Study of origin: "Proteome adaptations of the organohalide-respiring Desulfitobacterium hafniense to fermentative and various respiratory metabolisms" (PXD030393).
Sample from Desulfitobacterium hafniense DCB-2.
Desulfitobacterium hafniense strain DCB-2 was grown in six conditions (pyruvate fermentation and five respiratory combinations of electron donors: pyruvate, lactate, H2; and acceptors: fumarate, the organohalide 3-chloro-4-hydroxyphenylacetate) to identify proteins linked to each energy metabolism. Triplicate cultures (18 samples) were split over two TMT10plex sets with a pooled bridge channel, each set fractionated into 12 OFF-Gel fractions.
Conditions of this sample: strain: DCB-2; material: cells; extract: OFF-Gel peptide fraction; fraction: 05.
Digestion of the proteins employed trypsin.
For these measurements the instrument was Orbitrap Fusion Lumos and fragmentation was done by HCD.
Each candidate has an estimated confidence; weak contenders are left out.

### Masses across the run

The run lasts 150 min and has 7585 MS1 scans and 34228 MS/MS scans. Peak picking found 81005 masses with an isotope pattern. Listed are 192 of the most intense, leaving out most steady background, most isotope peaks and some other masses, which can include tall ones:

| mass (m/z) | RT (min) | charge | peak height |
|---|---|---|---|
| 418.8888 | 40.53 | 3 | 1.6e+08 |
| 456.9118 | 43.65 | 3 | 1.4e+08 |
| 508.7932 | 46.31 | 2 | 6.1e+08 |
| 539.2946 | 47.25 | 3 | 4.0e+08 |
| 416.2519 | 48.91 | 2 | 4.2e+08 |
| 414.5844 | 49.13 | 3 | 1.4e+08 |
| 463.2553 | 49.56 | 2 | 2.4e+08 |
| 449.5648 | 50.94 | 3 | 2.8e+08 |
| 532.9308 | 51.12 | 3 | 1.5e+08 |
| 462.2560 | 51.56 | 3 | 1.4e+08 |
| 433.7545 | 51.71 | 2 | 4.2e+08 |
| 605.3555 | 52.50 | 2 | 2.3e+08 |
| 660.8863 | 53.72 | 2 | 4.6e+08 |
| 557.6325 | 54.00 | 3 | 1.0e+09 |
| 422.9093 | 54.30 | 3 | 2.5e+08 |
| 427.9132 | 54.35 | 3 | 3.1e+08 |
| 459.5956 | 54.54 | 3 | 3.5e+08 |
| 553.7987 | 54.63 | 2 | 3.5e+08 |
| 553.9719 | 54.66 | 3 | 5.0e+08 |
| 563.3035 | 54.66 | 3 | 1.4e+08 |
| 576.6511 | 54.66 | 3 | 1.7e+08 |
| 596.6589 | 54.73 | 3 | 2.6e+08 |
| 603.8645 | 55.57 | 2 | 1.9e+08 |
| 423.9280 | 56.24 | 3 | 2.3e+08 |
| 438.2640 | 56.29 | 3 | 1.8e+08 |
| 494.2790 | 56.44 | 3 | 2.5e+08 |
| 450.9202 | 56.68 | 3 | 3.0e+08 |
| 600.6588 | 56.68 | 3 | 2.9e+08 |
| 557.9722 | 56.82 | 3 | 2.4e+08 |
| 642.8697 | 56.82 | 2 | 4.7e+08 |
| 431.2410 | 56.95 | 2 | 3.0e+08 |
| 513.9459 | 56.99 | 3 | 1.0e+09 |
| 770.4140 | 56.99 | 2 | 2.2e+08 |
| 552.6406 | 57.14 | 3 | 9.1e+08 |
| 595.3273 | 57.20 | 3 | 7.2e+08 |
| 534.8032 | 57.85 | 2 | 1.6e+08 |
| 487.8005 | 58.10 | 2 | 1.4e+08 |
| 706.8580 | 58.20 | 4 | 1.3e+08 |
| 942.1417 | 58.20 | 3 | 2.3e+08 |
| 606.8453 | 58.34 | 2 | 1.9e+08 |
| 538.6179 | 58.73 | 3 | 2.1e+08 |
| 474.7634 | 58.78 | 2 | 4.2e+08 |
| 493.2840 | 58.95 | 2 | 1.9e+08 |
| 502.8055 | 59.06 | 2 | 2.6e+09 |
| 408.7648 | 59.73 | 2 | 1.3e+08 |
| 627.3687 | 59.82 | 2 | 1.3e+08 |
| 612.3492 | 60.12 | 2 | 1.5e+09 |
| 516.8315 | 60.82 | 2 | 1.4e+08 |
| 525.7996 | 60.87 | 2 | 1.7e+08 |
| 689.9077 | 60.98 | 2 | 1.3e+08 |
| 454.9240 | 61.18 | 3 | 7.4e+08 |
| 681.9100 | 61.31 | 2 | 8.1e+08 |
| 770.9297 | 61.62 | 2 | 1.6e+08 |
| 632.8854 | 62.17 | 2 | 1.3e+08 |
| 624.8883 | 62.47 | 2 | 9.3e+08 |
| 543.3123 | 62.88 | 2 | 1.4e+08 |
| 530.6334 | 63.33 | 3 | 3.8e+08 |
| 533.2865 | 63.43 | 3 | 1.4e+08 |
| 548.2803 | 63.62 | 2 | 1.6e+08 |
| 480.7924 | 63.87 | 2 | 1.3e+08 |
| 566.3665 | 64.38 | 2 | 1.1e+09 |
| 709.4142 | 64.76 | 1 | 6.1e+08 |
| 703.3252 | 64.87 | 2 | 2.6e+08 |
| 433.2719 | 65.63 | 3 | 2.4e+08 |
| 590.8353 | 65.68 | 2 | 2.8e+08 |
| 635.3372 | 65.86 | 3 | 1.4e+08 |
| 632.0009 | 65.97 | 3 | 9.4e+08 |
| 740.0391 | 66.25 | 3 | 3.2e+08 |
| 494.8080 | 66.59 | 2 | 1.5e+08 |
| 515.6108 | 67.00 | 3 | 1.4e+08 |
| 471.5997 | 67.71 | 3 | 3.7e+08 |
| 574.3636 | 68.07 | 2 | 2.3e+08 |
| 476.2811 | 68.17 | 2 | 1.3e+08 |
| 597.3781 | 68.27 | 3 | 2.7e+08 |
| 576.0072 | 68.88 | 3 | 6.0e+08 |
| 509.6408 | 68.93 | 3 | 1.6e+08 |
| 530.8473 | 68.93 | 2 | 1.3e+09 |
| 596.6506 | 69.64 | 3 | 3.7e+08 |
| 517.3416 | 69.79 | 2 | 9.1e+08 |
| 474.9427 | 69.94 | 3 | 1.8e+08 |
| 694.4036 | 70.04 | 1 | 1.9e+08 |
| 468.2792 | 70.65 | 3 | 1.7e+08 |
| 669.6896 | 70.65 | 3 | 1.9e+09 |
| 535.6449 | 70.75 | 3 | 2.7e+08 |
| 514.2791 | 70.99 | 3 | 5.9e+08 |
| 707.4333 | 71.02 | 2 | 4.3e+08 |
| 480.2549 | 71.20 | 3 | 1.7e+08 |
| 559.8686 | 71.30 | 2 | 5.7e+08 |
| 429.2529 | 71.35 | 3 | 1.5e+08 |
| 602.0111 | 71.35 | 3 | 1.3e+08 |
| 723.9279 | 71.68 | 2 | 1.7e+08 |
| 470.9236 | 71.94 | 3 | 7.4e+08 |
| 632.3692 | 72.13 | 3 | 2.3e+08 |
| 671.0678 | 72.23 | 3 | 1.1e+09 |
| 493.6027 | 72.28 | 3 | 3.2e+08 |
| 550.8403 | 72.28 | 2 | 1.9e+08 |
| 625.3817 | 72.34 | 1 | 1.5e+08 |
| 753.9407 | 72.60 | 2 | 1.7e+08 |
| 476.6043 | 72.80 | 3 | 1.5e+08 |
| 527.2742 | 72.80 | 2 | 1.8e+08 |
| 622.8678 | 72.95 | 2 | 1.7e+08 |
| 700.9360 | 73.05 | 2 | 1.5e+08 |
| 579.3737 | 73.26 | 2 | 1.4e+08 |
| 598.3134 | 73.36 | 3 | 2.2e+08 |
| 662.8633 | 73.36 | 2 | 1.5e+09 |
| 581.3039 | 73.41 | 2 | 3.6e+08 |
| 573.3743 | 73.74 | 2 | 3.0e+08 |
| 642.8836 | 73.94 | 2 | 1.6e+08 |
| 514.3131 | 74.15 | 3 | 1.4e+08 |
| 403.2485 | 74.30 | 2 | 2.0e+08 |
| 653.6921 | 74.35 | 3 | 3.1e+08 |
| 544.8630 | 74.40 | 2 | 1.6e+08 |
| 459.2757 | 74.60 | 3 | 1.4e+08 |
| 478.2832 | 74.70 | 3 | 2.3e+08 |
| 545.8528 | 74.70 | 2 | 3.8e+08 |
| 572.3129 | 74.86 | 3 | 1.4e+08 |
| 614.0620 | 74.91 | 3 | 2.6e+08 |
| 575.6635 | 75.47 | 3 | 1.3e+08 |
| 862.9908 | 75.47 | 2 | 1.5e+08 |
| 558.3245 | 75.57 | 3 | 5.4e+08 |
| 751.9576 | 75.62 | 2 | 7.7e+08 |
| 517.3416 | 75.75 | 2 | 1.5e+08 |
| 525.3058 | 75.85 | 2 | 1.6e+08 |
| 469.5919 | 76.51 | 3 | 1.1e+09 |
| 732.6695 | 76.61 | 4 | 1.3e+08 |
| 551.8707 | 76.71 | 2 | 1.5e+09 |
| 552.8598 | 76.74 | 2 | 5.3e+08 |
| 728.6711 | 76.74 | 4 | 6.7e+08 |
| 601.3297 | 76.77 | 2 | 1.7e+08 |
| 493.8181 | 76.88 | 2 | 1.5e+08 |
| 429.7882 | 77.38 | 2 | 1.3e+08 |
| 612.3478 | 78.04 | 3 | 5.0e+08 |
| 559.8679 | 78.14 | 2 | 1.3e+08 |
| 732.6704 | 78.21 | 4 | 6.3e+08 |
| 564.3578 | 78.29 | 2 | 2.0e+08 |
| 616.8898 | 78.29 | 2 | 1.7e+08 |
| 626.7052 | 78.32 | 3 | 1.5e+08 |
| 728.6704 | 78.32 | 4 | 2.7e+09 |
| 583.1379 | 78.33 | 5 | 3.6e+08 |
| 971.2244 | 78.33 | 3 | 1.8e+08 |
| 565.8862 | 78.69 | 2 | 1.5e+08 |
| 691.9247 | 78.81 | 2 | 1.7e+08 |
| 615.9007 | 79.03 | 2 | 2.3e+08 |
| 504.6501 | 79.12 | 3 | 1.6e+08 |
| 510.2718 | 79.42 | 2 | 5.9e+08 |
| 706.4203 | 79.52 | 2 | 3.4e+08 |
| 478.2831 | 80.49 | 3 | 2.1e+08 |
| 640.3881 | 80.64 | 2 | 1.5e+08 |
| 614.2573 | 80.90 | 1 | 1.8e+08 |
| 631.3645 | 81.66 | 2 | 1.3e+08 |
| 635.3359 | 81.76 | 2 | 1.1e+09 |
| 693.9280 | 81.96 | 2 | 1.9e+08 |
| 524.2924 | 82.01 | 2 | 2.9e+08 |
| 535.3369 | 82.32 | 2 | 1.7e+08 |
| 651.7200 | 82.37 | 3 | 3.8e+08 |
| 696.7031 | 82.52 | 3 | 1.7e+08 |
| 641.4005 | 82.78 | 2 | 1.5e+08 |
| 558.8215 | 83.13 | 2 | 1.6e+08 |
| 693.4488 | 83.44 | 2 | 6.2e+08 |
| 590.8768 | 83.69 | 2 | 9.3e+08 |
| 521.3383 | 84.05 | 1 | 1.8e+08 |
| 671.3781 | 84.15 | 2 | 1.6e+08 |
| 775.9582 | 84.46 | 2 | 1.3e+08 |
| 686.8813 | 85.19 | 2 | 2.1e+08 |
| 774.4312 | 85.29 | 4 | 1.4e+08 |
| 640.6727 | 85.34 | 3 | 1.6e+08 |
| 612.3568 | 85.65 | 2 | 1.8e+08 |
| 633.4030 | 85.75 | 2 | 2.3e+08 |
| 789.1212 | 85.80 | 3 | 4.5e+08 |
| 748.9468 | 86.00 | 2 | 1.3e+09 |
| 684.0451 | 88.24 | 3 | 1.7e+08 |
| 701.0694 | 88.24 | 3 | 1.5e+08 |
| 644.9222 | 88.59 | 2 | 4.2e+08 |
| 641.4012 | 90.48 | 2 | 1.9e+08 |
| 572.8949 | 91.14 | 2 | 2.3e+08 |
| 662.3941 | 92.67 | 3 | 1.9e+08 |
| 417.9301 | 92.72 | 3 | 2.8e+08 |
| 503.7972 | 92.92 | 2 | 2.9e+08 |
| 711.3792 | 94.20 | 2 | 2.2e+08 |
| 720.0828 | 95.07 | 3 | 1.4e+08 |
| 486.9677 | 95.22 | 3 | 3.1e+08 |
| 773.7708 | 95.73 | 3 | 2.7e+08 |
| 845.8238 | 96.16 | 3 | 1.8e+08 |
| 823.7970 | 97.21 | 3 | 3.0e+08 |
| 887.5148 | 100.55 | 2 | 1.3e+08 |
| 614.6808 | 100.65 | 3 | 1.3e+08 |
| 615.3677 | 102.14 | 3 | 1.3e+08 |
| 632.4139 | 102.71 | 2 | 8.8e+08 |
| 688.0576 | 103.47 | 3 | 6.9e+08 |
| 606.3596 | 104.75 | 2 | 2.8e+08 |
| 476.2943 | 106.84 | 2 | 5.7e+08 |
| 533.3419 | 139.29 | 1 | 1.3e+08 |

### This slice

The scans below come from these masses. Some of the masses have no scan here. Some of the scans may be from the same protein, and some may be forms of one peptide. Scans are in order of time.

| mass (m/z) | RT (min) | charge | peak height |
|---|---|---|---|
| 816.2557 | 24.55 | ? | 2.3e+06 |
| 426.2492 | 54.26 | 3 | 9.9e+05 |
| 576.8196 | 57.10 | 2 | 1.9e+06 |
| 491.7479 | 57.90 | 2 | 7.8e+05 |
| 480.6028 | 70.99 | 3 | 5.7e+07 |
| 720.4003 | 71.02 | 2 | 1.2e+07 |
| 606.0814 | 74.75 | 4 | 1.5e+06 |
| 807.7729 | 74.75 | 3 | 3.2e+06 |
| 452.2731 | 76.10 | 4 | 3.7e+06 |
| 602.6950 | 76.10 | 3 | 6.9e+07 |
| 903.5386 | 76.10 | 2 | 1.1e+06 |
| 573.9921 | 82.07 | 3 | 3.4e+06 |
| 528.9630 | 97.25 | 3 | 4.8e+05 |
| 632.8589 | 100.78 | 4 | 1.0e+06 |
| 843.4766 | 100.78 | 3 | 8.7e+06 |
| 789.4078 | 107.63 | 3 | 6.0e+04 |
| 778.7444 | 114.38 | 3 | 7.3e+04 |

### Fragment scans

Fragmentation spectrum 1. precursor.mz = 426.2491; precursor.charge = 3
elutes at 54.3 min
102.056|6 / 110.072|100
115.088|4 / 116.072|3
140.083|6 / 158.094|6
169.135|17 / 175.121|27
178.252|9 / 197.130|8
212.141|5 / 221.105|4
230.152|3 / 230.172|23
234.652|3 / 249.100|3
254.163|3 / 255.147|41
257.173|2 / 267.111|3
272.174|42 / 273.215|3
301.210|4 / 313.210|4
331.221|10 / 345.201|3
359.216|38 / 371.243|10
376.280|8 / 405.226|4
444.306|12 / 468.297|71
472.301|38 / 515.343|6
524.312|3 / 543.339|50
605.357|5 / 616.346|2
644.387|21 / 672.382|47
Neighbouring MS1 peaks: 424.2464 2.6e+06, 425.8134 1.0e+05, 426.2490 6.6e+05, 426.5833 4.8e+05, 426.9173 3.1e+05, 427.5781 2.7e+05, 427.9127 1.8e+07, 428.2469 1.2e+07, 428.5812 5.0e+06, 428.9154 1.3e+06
Assigned peaks: 175.121 (y(1)) | 272.174 (y(2)) | 371.243 (y(3)) | 468.297 (y(4)) | 234.652 (y(4)^2+) | 605.357 (y(5)) | 359.216 (b(1)) | 472.301 (b(2)) | 543.339 (b(3)) | 672.382 (b(4)) | 405.226 (b(5)^2+) | 158.094 (y(1)-NH3) | 254.163 (y(2)-H2O) | 255.147 (y(2)-NH3) | 331.221 (a(1)) | 444.306 (a(2)) | 515.343 (a(3)) | 644.387 (a(4)) | 169.135 (PV-CO internal) | 197.130 (PV internal) | 249.100 (EH-H2O internal) | 267.111 (EH internal) | 102.056 (immonium E) | 110.072 (immonium H) | 230.172 (tag ion)
Peptide call: [TMT6plex]-EIAEHPVPR
Confidence in the match: 99%
Alternatives: -

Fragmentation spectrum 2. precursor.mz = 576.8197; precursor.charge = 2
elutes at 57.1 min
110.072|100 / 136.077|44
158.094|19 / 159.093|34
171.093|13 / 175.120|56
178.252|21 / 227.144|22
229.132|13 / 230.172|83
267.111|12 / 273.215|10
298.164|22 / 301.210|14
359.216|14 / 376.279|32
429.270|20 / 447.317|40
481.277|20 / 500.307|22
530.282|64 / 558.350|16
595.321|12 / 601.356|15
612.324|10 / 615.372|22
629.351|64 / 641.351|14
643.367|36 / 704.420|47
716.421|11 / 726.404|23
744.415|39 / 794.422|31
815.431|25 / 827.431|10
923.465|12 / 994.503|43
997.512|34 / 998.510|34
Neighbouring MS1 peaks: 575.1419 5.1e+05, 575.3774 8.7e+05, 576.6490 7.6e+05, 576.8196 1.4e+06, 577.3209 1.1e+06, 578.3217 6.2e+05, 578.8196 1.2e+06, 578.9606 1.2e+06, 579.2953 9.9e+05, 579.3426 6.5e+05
Assigned peaks: 175.120 (y(1)) | 794.422 (y(7)) | 359.216 (b(1)) | 530.282 (b(3)) | 643.367 (b(4)) | 744.415 (b(5)) | 158.094 (y(1)-NH3) | 229.132 (y(2)-NH3) | 726.404 (b(5)-H2O) | 615.372 (a(4)) | 716.421 (a(5)) | 136.077 (immonium Y) | 230.172 (tag ion)
Peptide call: [TMT6plex]-EGNLTYAR
Confidence in the match: 99%
Alternatives: -

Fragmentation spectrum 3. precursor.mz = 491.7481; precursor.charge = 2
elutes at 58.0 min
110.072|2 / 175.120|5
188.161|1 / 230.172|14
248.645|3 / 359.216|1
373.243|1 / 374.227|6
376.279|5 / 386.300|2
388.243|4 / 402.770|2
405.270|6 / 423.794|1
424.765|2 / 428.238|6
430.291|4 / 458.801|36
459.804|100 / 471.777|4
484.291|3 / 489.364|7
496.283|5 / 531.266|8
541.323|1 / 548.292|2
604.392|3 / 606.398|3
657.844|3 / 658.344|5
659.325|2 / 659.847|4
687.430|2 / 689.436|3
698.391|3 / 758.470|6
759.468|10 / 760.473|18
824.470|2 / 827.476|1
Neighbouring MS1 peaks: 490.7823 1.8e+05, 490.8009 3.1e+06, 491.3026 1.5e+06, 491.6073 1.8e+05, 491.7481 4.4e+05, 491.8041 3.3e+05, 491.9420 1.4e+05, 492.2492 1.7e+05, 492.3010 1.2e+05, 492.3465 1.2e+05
Assigned peaks: nothing assigned
Peptide call: unknown

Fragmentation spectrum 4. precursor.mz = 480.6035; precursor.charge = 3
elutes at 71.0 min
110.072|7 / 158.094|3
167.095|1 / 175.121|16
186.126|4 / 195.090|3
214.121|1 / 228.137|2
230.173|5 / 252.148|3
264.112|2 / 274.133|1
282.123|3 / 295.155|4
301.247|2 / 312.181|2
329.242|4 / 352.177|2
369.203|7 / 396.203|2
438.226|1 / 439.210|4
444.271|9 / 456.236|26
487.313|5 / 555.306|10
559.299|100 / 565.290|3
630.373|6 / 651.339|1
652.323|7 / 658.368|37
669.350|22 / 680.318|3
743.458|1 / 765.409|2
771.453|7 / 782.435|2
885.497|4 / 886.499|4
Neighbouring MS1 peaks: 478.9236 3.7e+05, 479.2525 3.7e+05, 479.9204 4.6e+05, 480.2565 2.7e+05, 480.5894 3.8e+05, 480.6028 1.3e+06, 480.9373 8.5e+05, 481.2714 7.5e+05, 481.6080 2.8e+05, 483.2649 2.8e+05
Assigned peaks: 175.121 (y(1)) | 312.181 (y(2)) | 369.203 (y(3)) | 456.236 (y(4)) | 555.306 (y(5)) | 669.350 (y(6)) | 782.435 (y(7)) | 329.242 (b(1)) | 444.271 (b(2)) | 559.299 (b(3)) | 658.368 (b(4)) | 771.453 (b(5)) | 885.497 (b(6)) | 158.094 (y(1)-NH3) | 295.155 (y(2)-NH3) | 352.177 (y(3)-NH3) | 438.226 (y(4)-H2O) | 439.210 (y(4)-NH3) | 651.339 (y(6)-H2O) | 652.323 (y(6)-NH3) | 765.409 (y(7)-NH3) | 301.247 (a(1)) | 630.373 (a(4)) | 743.458 (a(5)) | 167.095 (GH-CO internal) | 186.126 (NV-CO internal) | 195.090 (GH internal) | 214.121 (NV internal) | 228.137 (IN internal) | 264.112 (SGH-H2O internal) | 282.123 (SGH internal) | 110.072 (immonium H) | 230.173 (tag ion) | 886.499 (b(6) iso1)
Peptide call: [TMT6plex]-VDDVINVSGHR
Confidence in the match: 99%
Alternatives: -

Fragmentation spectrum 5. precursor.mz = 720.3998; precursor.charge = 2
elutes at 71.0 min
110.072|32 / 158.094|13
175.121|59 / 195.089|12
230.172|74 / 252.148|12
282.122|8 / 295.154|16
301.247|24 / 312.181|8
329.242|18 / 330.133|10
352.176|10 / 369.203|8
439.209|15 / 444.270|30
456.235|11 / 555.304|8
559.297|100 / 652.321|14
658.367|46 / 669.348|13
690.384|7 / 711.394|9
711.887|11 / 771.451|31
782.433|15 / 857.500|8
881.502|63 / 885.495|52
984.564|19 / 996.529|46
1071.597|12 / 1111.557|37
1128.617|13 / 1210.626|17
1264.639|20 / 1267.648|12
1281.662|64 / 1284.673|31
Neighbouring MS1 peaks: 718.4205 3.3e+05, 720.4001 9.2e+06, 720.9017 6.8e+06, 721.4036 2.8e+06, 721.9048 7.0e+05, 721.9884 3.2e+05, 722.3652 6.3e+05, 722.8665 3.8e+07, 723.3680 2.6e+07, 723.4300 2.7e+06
The same neutral mass as scan 4, in a different charge state and at about the same time. Recurring here: that scan's b(6), y(1), y(2), y(3), y(4), y(5), y(6) and y(7).
Assigned peaks: 175.121 (y(1)) | 312.181 (y(2)) | 369.203 (y(3)) | 456.235 (y(4)) | 555.304 (y(5)) | 669.348 (y(6)) | 782.433 (y(7)) | 881.502 (y(8)) | 996.529 (y(9)) | 1111.557 (y(10)) | 329.242 (b(1)) | 444.270 (b(2)) | 559.297 (b(3)) | 658.367 (b(4)) | 771.451 (b(5)) | 885.495 (b(6)) | 984.564 (b(7)) | 1071.597 (b(8)) | 1128.617 (b(9)) | 158.094 (y(1)-NH3) | 295.154 (y(2)-NH3) | 352.176 (y(3)-NH3) | 439.209 (y(4)-NH3) | 652.321 (y(6)-NH3) | 301.247 (a(1)) | 857.500 (a(6)) | 711.394 (prec-H2O^2+) | 711.887 (prec-NH3^2+) | 195.089 (GH internal) | 282.122 (SGH internal) | 330.133 (DDV internal) | 110.072 (immonium H) | 230.172 (tag ion)
Peptide call: [TMT6plex]-VDDVINVSGHR
Confidence in the match: 99%
Alternatives: -

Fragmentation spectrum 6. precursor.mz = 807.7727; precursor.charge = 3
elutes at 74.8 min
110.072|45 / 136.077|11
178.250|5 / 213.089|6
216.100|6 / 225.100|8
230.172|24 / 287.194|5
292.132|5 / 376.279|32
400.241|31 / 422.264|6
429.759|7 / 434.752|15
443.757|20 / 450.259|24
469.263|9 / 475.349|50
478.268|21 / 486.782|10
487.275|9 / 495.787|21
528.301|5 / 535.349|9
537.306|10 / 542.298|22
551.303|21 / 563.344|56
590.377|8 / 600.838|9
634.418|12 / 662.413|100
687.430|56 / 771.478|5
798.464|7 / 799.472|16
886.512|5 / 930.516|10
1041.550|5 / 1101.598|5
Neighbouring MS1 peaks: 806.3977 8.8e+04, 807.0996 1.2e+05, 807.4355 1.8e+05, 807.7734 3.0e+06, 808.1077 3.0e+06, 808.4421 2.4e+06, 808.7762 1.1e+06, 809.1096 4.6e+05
Assigned peaks: 376.279 (y(1)) | 475.349 (y(2)) | 590.377 (y(3)) | 687.430 (y(4)) | 930.516 (y(6)) | 287.194 (b(1)) | 450.259 (b(2)) | 563.344 (b(3)) | 662.413 (b(4)) | 799.472 (b(5)) | 400.241 (b(5)^2+) | 886.512 (b(6)) | 443.757 (b(6)^2+) | 487.275 (b(7)^2+) | 1101.598 (b(8)) | 551.303 (b(8)^2+) | 600.838 (b(9)^2+) | 798.464 (y(5)-H2O) | 1041.550 (y(7)-NH3) | 434.752 (b(6)-H2O^2+) | 478.268 (b(7)-H2O^2+) | 542.298 (b(8)-H2O^2+) | 422.264 (a(2)) | 535.349 (a(3)) | 634.418 (a(4)) | 771.478 (a(5)) | 213.089 (PD internal) | 216.100 (SQ internal) | 225.100 (HS internal) | 292.132 (YQ internal) | 110.072 (immonium H) | 136.077 (immonium Y) | 230.172 (tag ion)
Peptide call: [TMT6plex]-GYLVHSSQVYQNEPDVK[TMT6plex]
Confidence in the match: 99%
Alternatives: -

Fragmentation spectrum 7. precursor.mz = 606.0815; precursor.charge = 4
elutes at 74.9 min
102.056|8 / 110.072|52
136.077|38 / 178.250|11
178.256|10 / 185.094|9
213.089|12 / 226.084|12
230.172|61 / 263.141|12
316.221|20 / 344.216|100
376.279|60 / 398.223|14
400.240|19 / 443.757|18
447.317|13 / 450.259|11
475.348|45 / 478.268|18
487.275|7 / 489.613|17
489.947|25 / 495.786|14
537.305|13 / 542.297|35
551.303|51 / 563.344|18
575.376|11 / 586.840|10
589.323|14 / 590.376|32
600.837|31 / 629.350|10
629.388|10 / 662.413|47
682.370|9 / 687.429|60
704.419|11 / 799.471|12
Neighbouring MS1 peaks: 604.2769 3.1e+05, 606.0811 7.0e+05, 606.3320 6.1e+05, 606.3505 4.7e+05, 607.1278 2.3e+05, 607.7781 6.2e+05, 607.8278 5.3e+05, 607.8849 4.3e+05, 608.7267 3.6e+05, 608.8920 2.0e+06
The same neutral mass as scan 6, in a different charge state and at about the same time. Shared peaks include scan 6's b(6)^2+, b(7)^2+, b(8)^2+, b(9)^2+, y(1), y(2), y(3) and y(4).
Assigned peaks: 376.279 (y(1)) | 475.348 (y(2)) | 590.376 (y(3)) | 687.429 (y(4)) | 344.216 (y(4)^2+) | 450.259 (b(2)) | 563.344 (b(3)) | 662.413 (b(4)) | 799.471 (b(5)) | 400.240 (b(5)^2+) | 443.757 (b(6)^2+) | 487.275 (b(7)^2+) | 551.303 (b(8)^2+) | 600.837 (b(9)^2+) | 682.370 (b(10)^2+) | 478.268 (b(7)-H2O^2+) | 542.297 (b(8)-H2O^2+) | 185.094 (PD-CO internal) | 213.089 (PD internal) | 263.141 (VY internal) | 102.056 (immonium E) | 110.072 (immonium H) | 136.077 (immonium Y) | 230.172 (tag ion)
Peptide call: [TMT6plex]-GYLVHSSQVYQNEPDVK[TMT6plex]
Confidence in the match: 99%
Alternatives: -

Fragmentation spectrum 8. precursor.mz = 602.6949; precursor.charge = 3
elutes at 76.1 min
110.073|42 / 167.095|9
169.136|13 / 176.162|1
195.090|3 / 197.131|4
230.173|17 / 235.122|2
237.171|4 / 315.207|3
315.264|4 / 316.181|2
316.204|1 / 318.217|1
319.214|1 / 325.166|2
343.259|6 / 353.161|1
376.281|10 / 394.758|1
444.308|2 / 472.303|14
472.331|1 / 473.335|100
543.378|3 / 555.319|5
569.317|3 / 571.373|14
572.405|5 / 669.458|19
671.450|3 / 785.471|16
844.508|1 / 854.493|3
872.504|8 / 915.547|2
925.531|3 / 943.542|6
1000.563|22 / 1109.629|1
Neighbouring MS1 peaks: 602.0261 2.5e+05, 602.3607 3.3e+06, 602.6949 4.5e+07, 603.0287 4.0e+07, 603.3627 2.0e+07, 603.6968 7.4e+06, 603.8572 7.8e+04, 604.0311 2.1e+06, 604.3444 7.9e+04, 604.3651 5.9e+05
Assigned peaks: 376.281 (y(1)) | 473.335 (y(2)) | 237.171 (y(2)^2+) | 572.405 (y(3)) | 669.458 (y(4)) | 343.259 (b(1)) | 472.303 (b(2)) | 571.373 (b(3)) | 785.471 (b(5)) | 872.504 (b(6)) | 943.542 (b(7)) | 1000.563 (b(8)) | 569.317 (b(9)^2+) | 854.493 (b(6)-H2O) | 925.531 (b(7)-H2O) | 315.264 (a(1)) | 444.308 (a(2)) | 543.378 (a(3)) | 844.508 (a(6)) | 915.547 (a(7)) | 167.095 (GH-CO internal) | 169.136 (PV-CO internal) | 195.090 (GH internal) | 197.131 (PV internal) | 235.122 (HP internal) | 353.161 (SAGH internal) | 110.073 (immonium H) | 230.173 (tag ion)
Peptide call: [TMT6plex]-IEVVDSAGHPVPK[TMT6plex]
Confidence in the match: 99%
Alternatives: -

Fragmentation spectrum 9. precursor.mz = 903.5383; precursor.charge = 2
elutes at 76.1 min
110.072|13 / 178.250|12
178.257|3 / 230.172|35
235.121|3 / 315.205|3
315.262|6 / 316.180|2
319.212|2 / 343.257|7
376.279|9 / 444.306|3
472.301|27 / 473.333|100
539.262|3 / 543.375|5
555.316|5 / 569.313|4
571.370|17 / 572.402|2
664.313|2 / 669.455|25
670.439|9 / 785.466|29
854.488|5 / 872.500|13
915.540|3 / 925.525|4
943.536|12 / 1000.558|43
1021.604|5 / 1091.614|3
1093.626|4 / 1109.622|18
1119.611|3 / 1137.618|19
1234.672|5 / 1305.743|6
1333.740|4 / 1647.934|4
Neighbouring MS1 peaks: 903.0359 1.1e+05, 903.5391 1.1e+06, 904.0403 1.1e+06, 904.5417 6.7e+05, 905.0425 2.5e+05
Same neutral mass as scan 8, in a different charge state and at about the same time. Recurring here: that scan's b(6), b(7), b(8), b(9)^2+, y(1), y(2), y(3) and y(4).
Assigned peaks: 376.279 (y(1)) | 473.333 (y(2)) | 572.402 (y(3)) | 669.455 (y(4)) | 1021.604 (y(8)) | 343.257 (b(1)) | 472.301 (b(2)) | 571.370 (b(3)) | 670.439 (b(4)) | 785.466 (b(5)) | 872.500 (b(6)) | 943.536 (b(7)) | 1000.558 (b(8)) | 1137.618 (b(9)) | 569.313 (b(9)^2+) | 1234.672 (b(10)) | 1333.740 (b(11)) | 854.488 (b(6)-H2O) | 925.525 (b(7)-H2O) | 1119.611 (b(9)-H2O) | 315.262 (a(1)) | 444.306 (a(2)) | 543.375 (a(3)) | 915.540 (a(7)) | 1109.622 (a(9)) | 1305.743 (a(11)) | 235.121 (HP internal) | 110.072 (immonium H) | 230.172 (tag ion)
Peptide call: [TMT6plex]-IEVVDSAGHPVPK[TMT6plex]
Confidence in the match: 99%
Alternatives: -

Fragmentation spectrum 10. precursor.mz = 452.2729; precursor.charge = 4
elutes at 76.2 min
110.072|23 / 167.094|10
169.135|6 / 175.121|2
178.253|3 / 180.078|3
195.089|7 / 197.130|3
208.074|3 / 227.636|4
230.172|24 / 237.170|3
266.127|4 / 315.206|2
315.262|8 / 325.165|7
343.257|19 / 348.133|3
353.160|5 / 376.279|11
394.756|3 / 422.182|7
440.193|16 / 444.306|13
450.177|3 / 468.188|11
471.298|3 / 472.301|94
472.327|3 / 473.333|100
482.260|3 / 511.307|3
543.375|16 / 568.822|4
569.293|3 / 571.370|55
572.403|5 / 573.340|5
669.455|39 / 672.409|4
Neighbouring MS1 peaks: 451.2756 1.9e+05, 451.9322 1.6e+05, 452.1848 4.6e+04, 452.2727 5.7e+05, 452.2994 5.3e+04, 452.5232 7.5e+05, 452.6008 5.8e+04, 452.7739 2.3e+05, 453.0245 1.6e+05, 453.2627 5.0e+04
The same neutral mass as scan 8, at another charge and at about the same time. Recurring here: that scan's b(1), b(2), b(3), y(1), y(2), y(2)^2+, y(3) and y(4).
Assigned peaks: 376.279 (y(1)) | 473.333 (y(2)) | 237.170 (y(2)^2+) | 572.403 (y(3)) | 669.455 (y(4)) | 511.307 (y(8)^2+) | 568.822 (y(9)^2+) | 343.257 (b(1)) | 472.301 (b(2)) | 571.370 (b(3)) | 315.262 (a(1)) | 444.306 (a(2)) | 543.375 (a(3)) | 167.094 (GH-CO internal) | 169.135 (PV-CO internal) | 195.089 (GH internal) | 197.130 (PV internal) | 266.127 (AGH internal) | 353.160 (SAGH internal) | 110.072 (immonium H) | 230.172 (tag ion)
Peptide call: [TMT6plex]-IEVVDSAGHPVPK[TMT6plex]
Confidence in the match: 99%
Alternatives: -

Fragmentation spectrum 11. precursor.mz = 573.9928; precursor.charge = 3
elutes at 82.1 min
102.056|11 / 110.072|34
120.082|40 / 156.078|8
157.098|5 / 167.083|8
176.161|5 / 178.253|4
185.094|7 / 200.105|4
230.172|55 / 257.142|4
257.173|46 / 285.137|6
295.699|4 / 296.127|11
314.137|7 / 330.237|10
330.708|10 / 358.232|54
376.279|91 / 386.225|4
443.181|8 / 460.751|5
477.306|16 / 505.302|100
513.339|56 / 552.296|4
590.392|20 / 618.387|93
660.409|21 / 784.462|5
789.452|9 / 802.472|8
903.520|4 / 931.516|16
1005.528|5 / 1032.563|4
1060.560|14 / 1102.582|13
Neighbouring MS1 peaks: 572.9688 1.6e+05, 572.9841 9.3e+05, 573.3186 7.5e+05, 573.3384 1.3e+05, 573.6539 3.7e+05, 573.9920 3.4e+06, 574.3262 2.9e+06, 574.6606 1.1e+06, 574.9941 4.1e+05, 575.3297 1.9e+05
Assigned peaks: 376.279 (y(1)) | 513.339 (y(2)) | 257.173 (y(2)^2+) | 660.409 (y(3)) | 330.708 (y(3)^2+) | 789.452 (y(4)) | 1005.528 (y(6)) | 1102.582 (y(7)) | 358.232 (b(1)) | 505.302 (b(2)) | 618.387 (b(3)) | 802.472 (b(5)) | 931.516 (b(6)) | 1060.560 (b(7)) | 386.225 (y(4)-H2O^2+) | 784.462 (b(5)-H2O) | 330.237 (a(1)) | 477.306 (a(2)) | 590.392 (a(3)) | 903.520 (a(6)) | 1032.563 (a(7)) | 157.098 (PS-CO internal) | 167.083 (PS-H2O internal) | 185.094 (PS internal) | 257.142 (FH-CO internal) | 285.137 (FH internal) | 296.127 (PSE-H2O internal) | 314.137 (PSE internal) | 443.181 (PSEE internal) | 102.056 (immonium E) | 110.072 (immonium H) | 120.082 (immonium F) | 230.172 (tag ion)
Peptide call: [TMT6plex]-QFIPSEEFHK[TMT6plex]
Confidence in the match: 99%
Alternatives: -

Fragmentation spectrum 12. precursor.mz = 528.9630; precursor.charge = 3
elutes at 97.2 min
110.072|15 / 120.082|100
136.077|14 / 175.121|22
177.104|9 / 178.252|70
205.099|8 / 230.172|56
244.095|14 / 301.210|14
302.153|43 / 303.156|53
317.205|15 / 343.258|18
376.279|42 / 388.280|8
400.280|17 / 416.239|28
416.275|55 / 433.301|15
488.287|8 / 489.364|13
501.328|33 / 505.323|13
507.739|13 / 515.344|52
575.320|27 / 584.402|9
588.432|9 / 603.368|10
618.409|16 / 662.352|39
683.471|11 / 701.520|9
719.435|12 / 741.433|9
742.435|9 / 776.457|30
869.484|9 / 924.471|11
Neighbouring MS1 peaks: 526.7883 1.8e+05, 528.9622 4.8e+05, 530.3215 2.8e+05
Assigned peaks: 175.121 (y(1)) | 488.287 (y(4)) | 575.320 (y(5)) | 662.352 (y(6)) | 317.205 (b(1)) | 416.275 (b(2)) | 515.344 (b(3)) | 719.435 (b(5)) | 776.457 (b(6)) | 388.280 (a(2)) | 120.082 (immonium F) | 230.172 (tag ion)
Peptide call: [TMT6plex]-SVVFGGFSSEALR
Confidence in the match: 99%
Alternatives: -

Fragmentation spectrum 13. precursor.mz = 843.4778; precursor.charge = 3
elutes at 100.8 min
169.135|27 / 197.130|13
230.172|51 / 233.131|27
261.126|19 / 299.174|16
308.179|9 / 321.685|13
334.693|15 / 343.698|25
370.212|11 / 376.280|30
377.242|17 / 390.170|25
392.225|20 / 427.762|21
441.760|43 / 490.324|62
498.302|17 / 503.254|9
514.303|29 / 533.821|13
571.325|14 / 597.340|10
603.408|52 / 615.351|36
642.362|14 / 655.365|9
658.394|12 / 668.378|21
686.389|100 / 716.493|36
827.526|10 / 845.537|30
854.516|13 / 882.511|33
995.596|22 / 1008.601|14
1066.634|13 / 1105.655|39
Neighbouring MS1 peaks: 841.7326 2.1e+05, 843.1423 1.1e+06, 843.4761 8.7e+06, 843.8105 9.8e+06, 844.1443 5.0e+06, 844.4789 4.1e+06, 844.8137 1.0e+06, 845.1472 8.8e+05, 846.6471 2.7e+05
Assigned peaks: 376.280 (y(1)) | 490.324 (y(2)) | 603.408 (y(3)) | 716.493 (y(4)) | 845.537 (y(5)) | 1008.601 (y(6)) | 1105.655 (y(7)) | 377.242 (b(1)) | 514.303 (b(2)) | 615.351 (b(3)) | 308.179 (b(3)^2+) | 686.389 (b(4)) | 343.698 (b(4)^2+) | 392.225 (b(5)^2+) | 882.511 (b(6)) | 441.760 (b(6)^2+) | 995.596 (b(7)) | 498.302 (b(7)^2+) | 1066.634 (b(8)) | 533.821 (b(8)^2+) | 655.365 (b(10)^2+) | 827.526 (y(5)-H2O) | 597.340 (b(3)-H2O) | 299.174 (b(3)-H2O^2+) | 668.378 (b(4)-H2O) | 334.693 (b(4)-H2O^2+) | 658.394 (a(4)) | 854.516 (a(6)) | 169.135 (PV-CO internal) | 197.130 (PV internal) | 233.131 (PY-CO internal) | 261.126 (PY internal) | 390.170 (PYE internal) | 503.254 (PYEL internal) | 230.172 (tag ion)
Peptide call: [TMT6plex]-FHTAPVLANENPYELLNK[TMT6plex]
Confidence in the match: 99%
Alternatives: -

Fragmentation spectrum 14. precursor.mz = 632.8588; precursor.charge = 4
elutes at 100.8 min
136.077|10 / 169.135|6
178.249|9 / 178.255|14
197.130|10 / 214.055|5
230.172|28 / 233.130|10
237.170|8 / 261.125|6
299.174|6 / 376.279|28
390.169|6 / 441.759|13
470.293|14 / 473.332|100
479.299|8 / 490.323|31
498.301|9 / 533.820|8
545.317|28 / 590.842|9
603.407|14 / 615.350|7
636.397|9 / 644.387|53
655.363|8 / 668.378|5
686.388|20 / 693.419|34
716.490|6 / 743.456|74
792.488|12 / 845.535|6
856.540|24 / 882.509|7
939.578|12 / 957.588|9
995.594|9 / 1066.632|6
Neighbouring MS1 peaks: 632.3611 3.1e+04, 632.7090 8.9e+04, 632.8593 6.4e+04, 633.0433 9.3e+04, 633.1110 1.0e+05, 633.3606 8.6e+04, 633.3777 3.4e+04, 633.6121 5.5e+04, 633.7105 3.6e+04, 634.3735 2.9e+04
The same neutral mass as scan 13, at another charge and at about the same time. Recurring here: that scan's b(8), b(8)^2+, b(10)^2+, y(1), y(2), y(3), y(4) and y(5).
Assigned peaks: 376.279 (y(1)) | 490.323 (y(2)) | 603.407 (y(3)) | 716.490 (y(4)) | 845.535 (y(5)) | 615.350 (b(3)) | 686.388 (b(4)) | 882.509 (b(6)) | 441.759 (b(6)^2+) | 995.594 (b(7)) | 498.301 (b(7)^2+) | 1066.632 (b(8)) | 533.820 (b(8)^2+) | 590.842 (b(9)^2+) | 655.363 (b(10)^2+) | 299.174 (b(3)-H2O^2+) | 668.378 (b(4)-H2O) | 390.169 (PYE internal) | 136.077 (immonium Y) | 230.172 (tag ion)
Peptide call: [TMT6plex]-FHTAPVLANENPYELLNK[TMT6plex]
Confidence in the match: 99%
Alternatives: -
Probable second peptide in the scan: [TMT6plex]-LSDVVITM[Oxidation]VGYPK[TMT6plex] (3+), giving 473.332 (y(2)) | 545.317 (b(3)) | 636.397 (y(3)) | 644.387 (b(4)) | 693.419 (y(4)) | 743.456 (b(5)) | 792.488 (y(5)) | 856.540 (b(6)) | 957.588 (b(7))

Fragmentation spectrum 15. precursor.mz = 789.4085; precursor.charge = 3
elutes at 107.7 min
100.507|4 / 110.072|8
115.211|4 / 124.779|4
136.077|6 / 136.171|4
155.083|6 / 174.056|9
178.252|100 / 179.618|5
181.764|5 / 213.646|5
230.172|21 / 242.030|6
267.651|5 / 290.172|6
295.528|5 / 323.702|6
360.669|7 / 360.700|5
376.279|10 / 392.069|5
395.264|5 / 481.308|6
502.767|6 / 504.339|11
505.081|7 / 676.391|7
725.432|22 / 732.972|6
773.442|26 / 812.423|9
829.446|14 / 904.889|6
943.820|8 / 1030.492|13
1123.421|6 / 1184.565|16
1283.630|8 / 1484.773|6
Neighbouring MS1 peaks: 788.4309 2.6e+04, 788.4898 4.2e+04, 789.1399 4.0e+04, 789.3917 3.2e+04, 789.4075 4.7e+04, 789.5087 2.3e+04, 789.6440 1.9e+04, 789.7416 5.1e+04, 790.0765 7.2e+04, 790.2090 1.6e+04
Assigned peaks: 376.279 (y(1)) | 504.339 (y(3)) | 676.391 (y(5)) | 773.442 (y(6)) | 812.423 (b(5)) | 1030.492 (b(6)) | 1184.565 (b(8)) | 1283.630 (b(9)) | 136.077 (immonium Y) | 230.172 (tag ion)
Peptide call: [TMT6plex]-TYFGNW[Dioxidation]PGVYFPGDGAK[TMT6plex]
Confidence in the match: 90%
Alternatives: -

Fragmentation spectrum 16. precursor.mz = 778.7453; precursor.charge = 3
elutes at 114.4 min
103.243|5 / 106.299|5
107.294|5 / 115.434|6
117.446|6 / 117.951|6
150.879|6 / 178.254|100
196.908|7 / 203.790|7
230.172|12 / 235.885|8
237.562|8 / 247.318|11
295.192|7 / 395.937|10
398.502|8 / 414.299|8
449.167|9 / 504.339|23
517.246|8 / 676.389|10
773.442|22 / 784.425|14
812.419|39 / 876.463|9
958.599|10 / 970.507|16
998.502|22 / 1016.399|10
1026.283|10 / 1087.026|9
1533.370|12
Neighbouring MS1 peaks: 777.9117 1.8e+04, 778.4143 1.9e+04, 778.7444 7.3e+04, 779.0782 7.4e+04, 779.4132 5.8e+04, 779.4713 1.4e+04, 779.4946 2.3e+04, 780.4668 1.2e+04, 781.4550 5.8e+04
Relative to scan 15, the neutral mass is about 31.99 Da lighter. Recurring here: scan 15's b(5), y(3), y(5) and y(6). Shifted by that mass: that scan's b(6) to 998.502.
Assigned peaks: 504.339 (y(3)) | 676.389 (y(5)) | 773.442 (y(6)) | 812.419 (b(5)) | 998.502 (b(6)) | 784.425 (a(5)) | 970.507 (a(6)) | 230.172 (tag ion)
Peptide call: [TMT6plex]-TYFGNWPGVYFPGDGAK[TMT6plex]
Confidence in the match: 90%
Alternatives: -

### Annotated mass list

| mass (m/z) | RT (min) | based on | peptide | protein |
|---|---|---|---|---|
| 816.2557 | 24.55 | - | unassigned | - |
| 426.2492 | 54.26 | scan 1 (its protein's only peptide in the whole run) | [TMT6plex]-EIAEHPVPR | Cytochrome b/b6 domain protein (B8FZJ1) (rests on one peptide) |
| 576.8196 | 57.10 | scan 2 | [TMT6plex]-EGNLTYAR | DUF3893 domain-containing protein (B8FVS6) |
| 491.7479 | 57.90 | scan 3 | unassigned | - |
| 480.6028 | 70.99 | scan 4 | [TMT6plex]-VDDVINVSGHR | acsA |
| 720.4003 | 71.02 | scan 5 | [TMT6plex]-VDDVINVSGHR | acsA |
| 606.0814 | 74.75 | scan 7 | [TMT6plex]-GYLVHSSQVYQNEPDVK[TMT6plex] | DUF3893 domain-containing protein (B8FVS6) |
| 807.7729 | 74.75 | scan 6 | [TMT6plex]-GYLVHSSQVYQNEPDVK[TMT6plex] | DUF3893 domain-containing protein (B8FVS6) |
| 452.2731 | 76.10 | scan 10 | [TMT6plex]-IEVVDSAGHPVPK[TMT6plex] | acsA |
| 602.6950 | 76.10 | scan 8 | [TMT6plex]-IEVVDSAGHPVPK[TMT6plex] | acsA |
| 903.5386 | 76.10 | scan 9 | [TMT6plex]-IEVVDSAGHPVPK[TMT6plex] | acsA |
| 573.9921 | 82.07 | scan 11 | [TMT6plex]-QFIPSEEFHK[TMT6plex] | acsA |
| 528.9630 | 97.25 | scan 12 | [TMT6plex]-SVVFGGFSSEALR | acsA |
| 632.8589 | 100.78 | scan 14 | [TMT6plex]-FHTAPVLANENPYELLNK[TMT6plex] | DUF3893 domain-containing protein (B8FVS6) |
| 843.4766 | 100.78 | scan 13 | [TMT6plex]-FHTAPVLANENPYELLNK[TMT6plex] | DUF3893 domain-containing protein (B8FVS6) |
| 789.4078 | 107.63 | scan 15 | [TMT6plex]-TYFGNW[Dioxidation]PGVYFPGDGAK[TMT6plex] | acsA |
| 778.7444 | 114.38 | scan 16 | [TMT6plex]-TYFGNWPGVYFPGDGAK[TMT6plex] | acsA |

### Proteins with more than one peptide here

- Scans 2, 6, 7, 13 and 14: 3 peptides of DUF3893 domain-containing protein (Dhaf_0647, B8FVS6). These scans cover residues 219-236, 312-328 and 783-790 of its 854 residues.
- Scans 4, 5, 8, 9, 10, 11, 12, 15 and 16: 5 peptides of Acetyl-coenzyme A synthetase (acsA, B8FTY5). These scans cover residues 15-24, 160-172, 444-456, 485-501 and 514-524 of its 643 residues.